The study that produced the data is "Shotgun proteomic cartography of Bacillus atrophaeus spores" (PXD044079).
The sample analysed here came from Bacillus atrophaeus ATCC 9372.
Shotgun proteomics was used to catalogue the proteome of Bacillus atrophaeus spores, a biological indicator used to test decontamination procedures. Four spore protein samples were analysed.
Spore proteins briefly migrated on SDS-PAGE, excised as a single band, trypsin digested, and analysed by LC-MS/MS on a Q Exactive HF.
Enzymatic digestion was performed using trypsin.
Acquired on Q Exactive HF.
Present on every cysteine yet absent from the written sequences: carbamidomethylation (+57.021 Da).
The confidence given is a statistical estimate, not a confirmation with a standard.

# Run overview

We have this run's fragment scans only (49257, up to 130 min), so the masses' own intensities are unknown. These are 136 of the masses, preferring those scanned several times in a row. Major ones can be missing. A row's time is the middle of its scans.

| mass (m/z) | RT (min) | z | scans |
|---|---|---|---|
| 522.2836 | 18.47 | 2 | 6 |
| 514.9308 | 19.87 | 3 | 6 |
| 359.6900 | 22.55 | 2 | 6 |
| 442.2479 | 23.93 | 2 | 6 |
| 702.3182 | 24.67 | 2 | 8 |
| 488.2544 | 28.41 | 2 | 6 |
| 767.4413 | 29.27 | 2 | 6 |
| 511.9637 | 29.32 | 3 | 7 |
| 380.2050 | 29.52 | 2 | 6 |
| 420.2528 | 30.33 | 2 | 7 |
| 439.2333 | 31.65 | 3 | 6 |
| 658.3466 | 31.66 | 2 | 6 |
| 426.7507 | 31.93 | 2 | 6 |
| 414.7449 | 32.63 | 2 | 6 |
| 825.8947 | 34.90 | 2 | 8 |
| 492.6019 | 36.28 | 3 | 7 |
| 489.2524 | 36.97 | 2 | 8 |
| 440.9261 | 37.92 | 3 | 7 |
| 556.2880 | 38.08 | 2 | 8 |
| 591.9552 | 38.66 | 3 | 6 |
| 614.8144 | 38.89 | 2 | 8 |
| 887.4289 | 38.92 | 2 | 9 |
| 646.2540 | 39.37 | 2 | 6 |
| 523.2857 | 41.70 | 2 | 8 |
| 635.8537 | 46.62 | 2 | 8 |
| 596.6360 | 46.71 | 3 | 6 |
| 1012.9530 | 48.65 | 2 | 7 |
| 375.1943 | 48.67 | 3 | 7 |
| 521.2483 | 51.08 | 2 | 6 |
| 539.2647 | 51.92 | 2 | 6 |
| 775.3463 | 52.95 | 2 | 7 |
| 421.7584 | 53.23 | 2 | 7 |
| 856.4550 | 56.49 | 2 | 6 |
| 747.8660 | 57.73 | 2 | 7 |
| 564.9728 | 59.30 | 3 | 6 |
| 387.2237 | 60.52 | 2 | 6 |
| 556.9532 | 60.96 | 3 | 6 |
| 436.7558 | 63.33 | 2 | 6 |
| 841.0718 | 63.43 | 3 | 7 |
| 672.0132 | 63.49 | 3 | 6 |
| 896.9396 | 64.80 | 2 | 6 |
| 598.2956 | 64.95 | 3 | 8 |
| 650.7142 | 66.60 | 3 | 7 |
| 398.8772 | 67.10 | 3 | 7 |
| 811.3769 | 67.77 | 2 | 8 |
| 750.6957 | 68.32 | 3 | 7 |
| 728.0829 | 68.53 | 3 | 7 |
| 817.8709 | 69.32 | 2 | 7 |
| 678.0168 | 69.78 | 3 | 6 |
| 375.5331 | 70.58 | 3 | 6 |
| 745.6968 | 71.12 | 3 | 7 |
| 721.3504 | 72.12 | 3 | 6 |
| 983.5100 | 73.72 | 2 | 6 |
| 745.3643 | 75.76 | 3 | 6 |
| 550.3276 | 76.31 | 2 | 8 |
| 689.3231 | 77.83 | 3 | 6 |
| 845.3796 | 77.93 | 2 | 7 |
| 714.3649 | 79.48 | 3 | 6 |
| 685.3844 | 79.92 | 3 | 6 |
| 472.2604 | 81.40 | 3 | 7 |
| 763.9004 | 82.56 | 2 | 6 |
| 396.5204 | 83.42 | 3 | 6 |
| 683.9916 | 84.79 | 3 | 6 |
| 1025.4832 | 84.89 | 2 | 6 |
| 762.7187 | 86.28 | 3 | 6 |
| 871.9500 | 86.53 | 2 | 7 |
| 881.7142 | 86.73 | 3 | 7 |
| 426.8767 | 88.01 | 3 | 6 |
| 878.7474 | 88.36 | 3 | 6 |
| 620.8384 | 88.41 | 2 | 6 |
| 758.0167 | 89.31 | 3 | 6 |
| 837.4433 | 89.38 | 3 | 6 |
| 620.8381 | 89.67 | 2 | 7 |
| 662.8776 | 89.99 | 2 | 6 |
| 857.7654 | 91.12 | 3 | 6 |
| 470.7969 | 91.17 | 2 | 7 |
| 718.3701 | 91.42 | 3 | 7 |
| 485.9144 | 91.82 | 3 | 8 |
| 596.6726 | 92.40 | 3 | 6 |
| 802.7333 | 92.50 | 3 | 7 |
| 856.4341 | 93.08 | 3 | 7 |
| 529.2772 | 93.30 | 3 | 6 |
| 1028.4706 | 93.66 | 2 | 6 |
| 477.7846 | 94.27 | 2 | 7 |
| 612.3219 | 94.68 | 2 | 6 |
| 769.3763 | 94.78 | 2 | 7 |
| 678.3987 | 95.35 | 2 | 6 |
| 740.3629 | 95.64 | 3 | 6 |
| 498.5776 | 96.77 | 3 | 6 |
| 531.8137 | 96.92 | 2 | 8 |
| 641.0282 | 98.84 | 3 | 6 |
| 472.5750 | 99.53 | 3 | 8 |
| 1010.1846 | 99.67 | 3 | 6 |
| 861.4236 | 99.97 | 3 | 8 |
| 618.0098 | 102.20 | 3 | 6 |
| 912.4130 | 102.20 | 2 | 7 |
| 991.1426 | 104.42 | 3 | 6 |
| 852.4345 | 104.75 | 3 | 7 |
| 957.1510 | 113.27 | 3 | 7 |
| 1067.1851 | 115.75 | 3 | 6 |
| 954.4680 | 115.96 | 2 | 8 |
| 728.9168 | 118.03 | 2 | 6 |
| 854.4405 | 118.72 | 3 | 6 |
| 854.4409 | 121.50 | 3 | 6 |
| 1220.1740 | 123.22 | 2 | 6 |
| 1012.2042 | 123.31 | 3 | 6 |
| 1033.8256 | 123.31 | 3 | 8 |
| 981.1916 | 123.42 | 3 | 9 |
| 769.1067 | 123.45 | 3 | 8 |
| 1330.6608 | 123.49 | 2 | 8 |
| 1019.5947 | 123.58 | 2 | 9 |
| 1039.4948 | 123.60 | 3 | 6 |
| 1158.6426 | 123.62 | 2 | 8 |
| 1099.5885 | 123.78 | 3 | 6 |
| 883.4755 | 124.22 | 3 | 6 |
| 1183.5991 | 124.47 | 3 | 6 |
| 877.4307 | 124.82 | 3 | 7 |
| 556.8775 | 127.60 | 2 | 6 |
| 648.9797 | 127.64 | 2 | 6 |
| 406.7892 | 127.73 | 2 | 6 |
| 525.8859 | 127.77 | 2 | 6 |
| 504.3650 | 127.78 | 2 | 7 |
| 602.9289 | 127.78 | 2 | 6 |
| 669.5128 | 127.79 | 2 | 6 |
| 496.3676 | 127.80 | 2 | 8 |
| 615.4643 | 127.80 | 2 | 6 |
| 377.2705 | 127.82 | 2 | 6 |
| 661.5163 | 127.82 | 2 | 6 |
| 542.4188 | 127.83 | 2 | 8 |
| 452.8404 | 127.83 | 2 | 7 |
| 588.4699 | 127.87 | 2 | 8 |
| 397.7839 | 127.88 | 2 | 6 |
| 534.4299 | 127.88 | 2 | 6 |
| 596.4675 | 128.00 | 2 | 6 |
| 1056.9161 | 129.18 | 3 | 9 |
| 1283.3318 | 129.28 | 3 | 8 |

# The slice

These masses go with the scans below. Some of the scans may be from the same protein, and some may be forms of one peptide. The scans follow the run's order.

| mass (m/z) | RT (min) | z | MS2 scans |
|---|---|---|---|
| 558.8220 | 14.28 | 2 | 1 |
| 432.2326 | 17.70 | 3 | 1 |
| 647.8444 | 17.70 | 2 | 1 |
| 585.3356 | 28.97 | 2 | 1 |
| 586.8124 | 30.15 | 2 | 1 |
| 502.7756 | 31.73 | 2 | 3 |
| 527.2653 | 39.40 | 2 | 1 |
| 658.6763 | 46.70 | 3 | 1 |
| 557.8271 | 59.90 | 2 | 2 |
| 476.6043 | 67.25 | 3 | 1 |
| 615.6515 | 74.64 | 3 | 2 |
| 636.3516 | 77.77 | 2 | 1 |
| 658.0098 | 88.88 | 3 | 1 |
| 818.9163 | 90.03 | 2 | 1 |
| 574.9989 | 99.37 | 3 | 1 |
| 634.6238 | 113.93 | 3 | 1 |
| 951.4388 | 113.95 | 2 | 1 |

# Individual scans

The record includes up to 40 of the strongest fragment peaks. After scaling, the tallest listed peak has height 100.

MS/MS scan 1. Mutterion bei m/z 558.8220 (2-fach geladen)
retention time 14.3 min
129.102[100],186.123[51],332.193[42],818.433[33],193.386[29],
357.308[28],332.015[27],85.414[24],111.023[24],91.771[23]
Candidate: LGKGQSTIANK, 60%
Source protein: Nucleoid occlusion protein (noc, A0ABM5M398), if the peptide is right
Peak annotations:
332.19,y3
818.43,y8
129.10,y1-H2O

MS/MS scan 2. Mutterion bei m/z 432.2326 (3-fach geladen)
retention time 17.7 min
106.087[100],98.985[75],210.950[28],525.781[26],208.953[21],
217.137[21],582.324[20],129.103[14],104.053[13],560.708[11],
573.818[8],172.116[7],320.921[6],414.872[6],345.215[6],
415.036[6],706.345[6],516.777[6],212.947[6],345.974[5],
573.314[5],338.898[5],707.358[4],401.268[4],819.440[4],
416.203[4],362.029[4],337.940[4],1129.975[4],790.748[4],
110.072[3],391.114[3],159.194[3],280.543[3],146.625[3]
Candidate: MIYREEKPTK, 90%
Source protein: Cell division ATP-binding protein FtsE (ftsE, A0ABM5M1H9)
Peak annotations:
345.22,y3
525.78,y8++
582.32,y9++
129.10,y1-H2O
516.78,y8-H2O++
573.31,y9-H2O++
573.82,y9-NH3++
217.14,a2
104.05,immonium M

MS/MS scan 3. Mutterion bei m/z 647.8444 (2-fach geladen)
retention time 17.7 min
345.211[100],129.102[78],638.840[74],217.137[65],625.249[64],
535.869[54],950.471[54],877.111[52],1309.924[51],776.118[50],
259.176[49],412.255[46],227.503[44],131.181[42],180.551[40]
Candidate: MIYREEKPTK, 60%
Source protein: Cell division ATP-binding protein FtsE (ftsE, A0ABM5M1H9), if the peptide is right
Peak annotations:
345.21,y3
950.47,b7
129.10,y1-H2O
217.14,a2
638.84,precursor-H2O++

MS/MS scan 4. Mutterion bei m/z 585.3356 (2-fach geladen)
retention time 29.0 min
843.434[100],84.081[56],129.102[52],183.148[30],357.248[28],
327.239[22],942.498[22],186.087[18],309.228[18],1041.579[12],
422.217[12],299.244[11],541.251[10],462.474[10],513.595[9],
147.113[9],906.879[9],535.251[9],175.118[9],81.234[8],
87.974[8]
Candidate: KVVPSIQQDR, 90%
Source protein: Histidine ammonia-lyase (hutH, A0ABM5M2N5)
Peak annotations:
175.12,y1
843.43,y7
422.22,y7++
942.50,y8
1041.58,y9
327.24,b3
309.23,b3-H2O
299.24,a3
84.08,immonium K-NH3

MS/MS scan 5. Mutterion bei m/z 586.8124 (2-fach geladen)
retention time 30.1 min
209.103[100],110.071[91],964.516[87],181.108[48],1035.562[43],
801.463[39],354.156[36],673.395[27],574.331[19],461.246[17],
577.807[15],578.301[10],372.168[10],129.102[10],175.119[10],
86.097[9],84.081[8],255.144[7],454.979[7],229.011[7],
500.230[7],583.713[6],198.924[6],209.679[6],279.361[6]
Candidate: HAYQVIANTR, 99%
Source protein: Histidine ammonia-lyase (hutH, A0ABM5M2N5)
Peak annotations:
175.12,y1
461.25,y4
574.33,y5
673.40,y6
801.46,y7
964.52,y8
1035.56,y9
209.10,b2
372.17,b3
500.23,b4
354.16,b3-H2O
181.11,a2
577.81,precursor-H2O++
578.30,precursor-NH3++
86.10,immonium L/I
110.07,immonium H

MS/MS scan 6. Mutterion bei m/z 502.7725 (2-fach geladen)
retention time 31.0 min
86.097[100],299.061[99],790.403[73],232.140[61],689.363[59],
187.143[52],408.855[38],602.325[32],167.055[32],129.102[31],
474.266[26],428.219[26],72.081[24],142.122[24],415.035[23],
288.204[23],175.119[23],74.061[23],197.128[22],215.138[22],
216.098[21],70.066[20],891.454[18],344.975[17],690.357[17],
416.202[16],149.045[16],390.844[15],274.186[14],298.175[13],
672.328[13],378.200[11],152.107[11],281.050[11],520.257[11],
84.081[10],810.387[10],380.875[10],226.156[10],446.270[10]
Candidate: LTTSQGELR, 99%
Source protein: Histidine ammonia-lyase (hutH, A0ABM5M2N5)
Peak annotations:
175.12,y1
288.20,y2
474.27,y4
602.33,y5
689.36,y6
790.40,y7
891.45,y8
215.14,b2
672.33,y6-NH3
197.13,b2-H2O
298.18,b3-H2O
187.14,a2
216.10,SQ internal
74.06,immonium T
86.10,immonium L/I

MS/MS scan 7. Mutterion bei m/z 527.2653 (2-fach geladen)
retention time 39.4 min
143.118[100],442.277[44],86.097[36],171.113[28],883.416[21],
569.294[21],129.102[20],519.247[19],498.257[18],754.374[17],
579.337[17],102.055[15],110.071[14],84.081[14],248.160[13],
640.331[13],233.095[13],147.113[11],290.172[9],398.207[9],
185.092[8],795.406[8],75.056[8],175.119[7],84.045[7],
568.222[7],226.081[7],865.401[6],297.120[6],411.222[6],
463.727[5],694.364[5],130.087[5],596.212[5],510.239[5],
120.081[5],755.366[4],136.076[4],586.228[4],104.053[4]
Candidate: GIENAASYTK, 99%
Source protein: Histidine ammonia-lyase (hutH, A0ABM5M2N5)
Peak annotations:
147.11,y1
248.16,y2
411.22,y3
498.26,y4
569.29,y5
640.33,y6
754.37,y7
883.42,y8
171.11,b2
129.10,y1-H2O
130.09,y1-NH3
865.40,y8-H2O
143.12,a2
84.05,immonium E-H2O
84.08,immonium K-NH3
86.10,immonium L/I
102.06,immonium E
136.08,immonium Y

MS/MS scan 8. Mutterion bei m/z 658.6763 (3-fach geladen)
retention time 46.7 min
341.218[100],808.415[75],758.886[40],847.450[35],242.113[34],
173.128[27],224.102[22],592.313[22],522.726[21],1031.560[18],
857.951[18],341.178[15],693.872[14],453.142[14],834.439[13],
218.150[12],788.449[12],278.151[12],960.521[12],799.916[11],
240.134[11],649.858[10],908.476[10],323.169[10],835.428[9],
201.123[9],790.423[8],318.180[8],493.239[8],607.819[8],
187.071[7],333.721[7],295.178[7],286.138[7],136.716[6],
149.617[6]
Candidate: GTTVVMATHNKEIVNTMK, 90%
Source protein: Cell division ATP-binding protein FtsE (ftsE, A0ABM5M1H9)
Peak annotations:
278.15,y2
493.24,y4
592.31,y5
834.44,y7
758.89,y13++
808.42,y14++
857.95,y15++
908.48,y16++
799.92,y14-NH3++
242.11,b3-H2O
341.18,b4-H2O

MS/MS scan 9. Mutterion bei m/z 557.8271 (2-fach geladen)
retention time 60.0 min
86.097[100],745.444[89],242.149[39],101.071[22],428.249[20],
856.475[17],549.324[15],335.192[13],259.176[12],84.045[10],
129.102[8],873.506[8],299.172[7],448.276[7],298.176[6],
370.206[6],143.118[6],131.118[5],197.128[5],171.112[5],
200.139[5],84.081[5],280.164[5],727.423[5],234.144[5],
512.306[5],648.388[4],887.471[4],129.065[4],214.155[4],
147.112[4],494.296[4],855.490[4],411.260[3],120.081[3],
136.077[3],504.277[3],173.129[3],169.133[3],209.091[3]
Candidate: AGIQPVTLTSK, 99%
Source protein: Histidine ammonia-lyase (hutH, A0ABM5M2N5)
Peak annotations:
147.11,y1
234.14,y2
335.19,y3
448.28,y4
549.32,y5
648.39,y6
745.44,y7
873.51,y8
129.07,b2
242.15,b3
370.21,b4
129.10,y1-H2O
727.42,y7-H2O
855.49,y8-H2O
856.48,y8-NH3
428.25,y8-H2O++
101.07,a2
214.16,a3
143.12,GI-CO internal
169.13,PV-CO internal
171.11,GI internal
197.13,PV internal
280.16,PVT-H2O internal
298.18,PVT internal
299.17,GIQ internal
411.26,PVTL internal
512.31,PVTLT internal
84.05,immonium Q-NH3
84.08,immonium K-NH3
86.10,immonium L/I

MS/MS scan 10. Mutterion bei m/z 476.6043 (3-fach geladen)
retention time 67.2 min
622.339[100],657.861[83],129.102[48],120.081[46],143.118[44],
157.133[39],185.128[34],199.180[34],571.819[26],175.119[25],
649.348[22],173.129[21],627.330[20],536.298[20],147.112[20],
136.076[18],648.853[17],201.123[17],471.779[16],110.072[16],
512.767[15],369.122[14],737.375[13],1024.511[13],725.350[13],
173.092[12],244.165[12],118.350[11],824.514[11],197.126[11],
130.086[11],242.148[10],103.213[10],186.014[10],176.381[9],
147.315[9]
Candidate: IATAELANIAERR, 99%
Source protein: Histidine ammonia-lyase (hutH, A0ABM5M2N5)
Peak annotations:
175.12,y1
471.78,y8++
536.30,y9++
571.82,y10++
622.34,y11++
657.86,y12++
185.13,b2
648.85,y12-H2O++
649.35,y12-NH3++
157.13,a2
173.09,AT internal

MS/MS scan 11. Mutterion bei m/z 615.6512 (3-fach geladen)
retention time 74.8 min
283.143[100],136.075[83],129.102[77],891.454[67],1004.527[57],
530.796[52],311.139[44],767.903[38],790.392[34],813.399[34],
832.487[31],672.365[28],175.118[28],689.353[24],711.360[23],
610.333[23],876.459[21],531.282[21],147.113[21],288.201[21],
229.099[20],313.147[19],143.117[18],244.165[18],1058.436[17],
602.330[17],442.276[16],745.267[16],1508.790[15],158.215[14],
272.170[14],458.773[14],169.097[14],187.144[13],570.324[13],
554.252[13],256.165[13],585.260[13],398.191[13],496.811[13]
Relative to scan 6, this peptide measures about 840.40 Da heavier. The peaks in common include that scan's y1, y2, y5, y6, y7 and y8.
Candidate: FYLSDSKLTTSQGELR, 99%
Source protein: Histidine ammonia-lyase (hutH, A0ABM5M2N5)
Peak annotations:
175.12,y1
288.20,y2
602.33,y5
689.35,y6
790.39,y7
891.45,y8
1004.53,y9
610.33,y11++
711.36,y13++
767.90,y14++
311.14,b2
283.14,a2
136.08,immonium Y

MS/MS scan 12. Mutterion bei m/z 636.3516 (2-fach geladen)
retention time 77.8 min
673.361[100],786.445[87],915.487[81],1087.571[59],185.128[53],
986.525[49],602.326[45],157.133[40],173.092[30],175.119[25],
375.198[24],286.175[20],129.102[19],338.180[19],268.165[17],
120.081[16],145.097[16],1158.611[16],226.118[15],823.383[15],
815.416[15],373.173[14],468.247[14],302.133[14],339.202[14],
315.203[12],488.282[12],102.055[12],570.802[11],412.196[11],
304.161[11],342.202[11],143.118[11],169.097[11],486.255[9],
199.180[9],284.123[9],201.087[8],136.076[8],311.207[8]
Candidate: IATAELANIAER, 99%
Source protein: Histidine ammonia-lyase (hutH, A0ABM5M2N5)
Peak annotations:
175.12,y1
304.16,y2
375.20,y3
488.28,y4
602.33,y5
673.36,y6
786.45,y7
915.49,y8
986.53,y9
1087.57,y10
1158.61,y11
185.13,b2
286.18,b3
486.26,b5
570.80,y11-H2O++
268.17,b3-H2O
339.20,b4-H2O
468.25,b5-H2O
157.13,a2
145.10,AT-CO internal
173.09,AT internal
201.09,AE internal
284.12,TAE-H2O internal
302.13,TAE internal
373.17,ATAE internal
102.06,immonium E

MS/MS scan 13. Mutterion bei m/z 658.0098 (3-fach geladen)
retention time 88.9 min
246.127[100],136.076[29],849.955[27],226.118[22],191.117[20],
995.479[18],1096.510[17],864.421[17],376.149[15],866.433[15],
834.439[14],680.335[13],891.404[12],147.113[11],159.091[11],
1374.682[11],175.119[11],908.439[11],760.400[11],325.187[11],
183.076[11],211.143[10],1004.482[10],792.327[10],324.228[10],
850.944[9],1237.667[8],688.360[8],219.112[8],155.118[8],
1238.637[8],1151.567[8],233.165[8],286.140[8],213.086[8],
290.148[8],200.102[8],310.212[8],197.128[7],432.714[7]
Candidate: CIPQVHGATWQTLAYVK, 60%
Source protein: Histidine ammonia-lyase (hutH, A0ABM5M2N5), if the peptide is right
Peak annotations:
147.11,y1
1237.67,y11
849.96,y15++
246.13,a2
325.19,PQV internal
136.08,immonium Y
159.09,immonium W

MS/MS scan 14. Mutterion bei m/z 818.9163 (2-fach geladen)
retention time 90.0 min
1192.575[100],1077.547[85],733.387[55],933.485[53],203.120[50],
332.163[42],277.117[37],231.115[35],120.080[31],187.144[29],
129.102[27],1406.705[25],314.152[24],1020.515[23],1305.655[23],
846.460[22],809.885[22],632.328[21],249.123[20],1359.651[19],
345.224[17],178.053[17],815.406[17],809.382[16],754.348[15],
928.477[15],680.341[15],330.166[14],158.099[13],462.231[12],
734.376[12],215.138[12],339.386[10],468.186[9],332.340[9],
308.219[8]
Candidate: MVTLDGSSLTTADVAR, 99%
Source protein: Histidine ammonia-lyase (hutH, A0ABM5M2N5)
Peak annotations:
345.22,y3
632.33,y6
733.39,y7
846.46,y8
933.49,y9
1020.52,y10
1077.55,y11
1192.58,y12
1305.66,y13
1406.71,y14
231.12,b2
332.16,b3
314.15,b3-H2O
203.12,a2
187.14,TL-CO internal
215.14,TL internal
330.17,TLD internal

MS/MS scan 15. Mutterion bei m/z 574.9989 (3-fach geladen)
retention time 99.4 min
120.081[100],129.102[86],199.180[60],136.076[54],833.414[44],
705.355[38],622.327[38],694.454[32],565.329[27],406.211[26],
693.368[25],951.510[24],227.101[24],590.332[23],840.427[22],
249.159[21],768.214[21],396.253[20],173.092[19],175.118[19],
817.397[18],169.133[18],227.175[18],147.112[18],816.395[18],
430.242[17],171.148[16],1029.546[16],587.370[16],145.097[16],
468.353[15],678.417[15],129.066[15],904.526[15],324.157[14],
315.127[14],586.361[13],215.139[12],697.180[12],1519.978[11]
Candidate: LLKLPEPVQDAIMQK, 99%
Source protein: Nucleoid occlusion protein (noc, A0ABM5M398)
Peak annotations:
147.11,y1
406.21,y3
590.33,y5
705.36,y6
833.41,y7
1029.55,y9
227.18,b2
468.35,b4
694.45,b6
396.25,b7++
129.10,y1-H2O
816.40,y7-NH3
169.13,b3-H2O++
199.18,a2
315.13,QDA internal
324.16,PEP internal
817.40,y7-NH3 iso1

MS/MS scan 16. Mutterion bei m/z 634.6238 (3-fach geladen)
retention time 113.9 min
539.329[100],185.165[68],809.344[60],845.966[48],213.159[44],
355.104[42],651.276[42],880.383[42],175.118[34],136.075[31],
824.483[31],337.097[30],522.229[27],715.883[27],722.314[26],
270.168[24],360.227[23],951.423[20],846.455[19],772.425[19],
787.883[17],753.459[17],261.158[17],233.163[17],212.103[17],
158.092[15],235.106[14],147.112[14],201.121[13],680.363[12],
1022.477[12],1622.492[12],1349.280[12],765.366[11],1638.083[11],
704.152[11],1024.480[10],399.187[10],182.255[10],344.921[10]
Candidate: VLFDFEEAAASAESMER, 99%
Source protein: Histidine ammonia-lyase (hutH, A0ABM5M2N5)
Peak annotations:
175.12,y1
522.23,y4
651.28,y5
722.31,y6
809.34,y7
880.38,y8
951.42,y9
213.16,b2
360.23,b3
1022.48,b9
158.09,y1-NH3
185.17,a2
233.16,LF-CO internal
261.16,LF internal

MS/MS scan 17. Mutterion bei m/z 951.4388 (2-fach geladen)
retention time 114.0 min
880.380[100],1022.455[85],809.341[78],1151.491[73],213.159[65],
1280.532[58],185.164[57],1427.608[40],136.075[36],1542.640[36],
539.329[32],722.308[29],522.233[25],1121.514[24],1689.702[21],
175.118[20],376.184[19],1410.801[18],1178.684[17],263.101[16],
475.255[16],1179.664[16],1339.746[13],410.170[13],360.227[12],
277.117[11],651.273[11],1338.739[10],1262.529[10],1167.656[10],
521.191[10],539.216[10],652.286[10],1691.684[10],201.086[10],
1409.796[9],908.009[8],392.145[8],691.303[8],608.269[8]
The same neutral mass as scan 16, in a different charge state and at about the same time. The peaks in common include scan 16's b2, b3, y1, y4, y5, y6, y7 and y8.
Candidate: VLFDFEEAAASAESMER, 90%
Source protein: Histidine ammonia-lyase (hutH, A0ABM5M2N5)
Peak annotations:
175.12,y1
522.23,y4
651.27,y5
722.31,y6
809.34,y7
880.38,y8
1022.46,y10
1151.49,y11
1280.53,y12
1427.61,y13
1542.64,y14
1689.70,y15
213.16,b2
360.23,b3
475.26,b4
1262.53,y12-H2O
185.16,a2
201.09,EA internal
263.10,FD internal
277.12,FE internal
376.18,LFD internal
392.15,DFE internal
410.17,FDF internal

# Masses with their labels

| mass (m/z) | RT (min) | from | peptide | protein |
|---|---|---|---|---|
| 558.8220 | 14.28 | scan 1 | LGKGQSTIANK (uncertain) | noc, if the peptide is right |
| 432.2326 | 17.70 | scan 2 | MIYREEKPTK | ftsE |
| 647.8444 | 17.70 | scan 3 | MIYREEKPTK (uncertain) | ftsE, if the peptide is right |
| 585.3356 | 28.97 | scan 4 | KVVPSIQQDR | hutH |
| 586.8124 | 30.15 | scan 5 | HAYQVIANTR | hutH |
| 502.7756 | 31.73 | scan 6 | LTTSQGELR | hutH |
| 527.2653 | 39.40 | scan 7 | GIENAASYTK | hutH |
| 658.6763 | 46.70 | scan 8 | GTTVVMATHNKEIVNTMK | ftsE |
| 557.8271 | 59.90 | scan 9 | AGIQPVTLTSK | hutH |
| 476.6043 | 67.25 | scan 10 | IATAELANIAERR | hutH |
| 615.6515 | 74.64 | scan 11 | FYLSDSKLTTSQGELR | hutH |
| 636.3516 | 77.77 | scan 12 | IATAELANIAER | hutH |
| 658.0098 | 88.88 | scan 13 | CIPQVHGATWQTLAYVK (uncertain) | hutH, if the peptide is right |
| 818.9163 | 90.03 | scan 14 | MVTLDGSSLTTADVAR | hutH |
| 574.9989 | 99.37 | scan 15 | LLKLPEPVQDAIMQK | noc |
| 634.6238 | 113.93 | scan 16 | VLFDFEEAAASAESMER | hutH |
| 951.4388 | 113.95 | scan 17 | VLFDFEEAAASAESMER | hutH |

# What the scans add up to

- Scans 2 and 8: 2 peptides of Cell division ATP-binding protein FtsE (ftsE, A0ABM5M1H9). These scans cover residues 47-56 and 187-204 of its 228 residues. Scan 3 may belong here too.
- Scans 4, 5, 6, 7, 9, 10, 11, 12, 14, 16 and 17: 10 peptides of Histidine ammonia-lyase (hutH, A0ABM5M2N5). These scans cover residues 1-33, 177-187, 257-272, 340-352, 423-432, 450-459 and 467-476 of its 506 residues. Scan 13 may belong here too.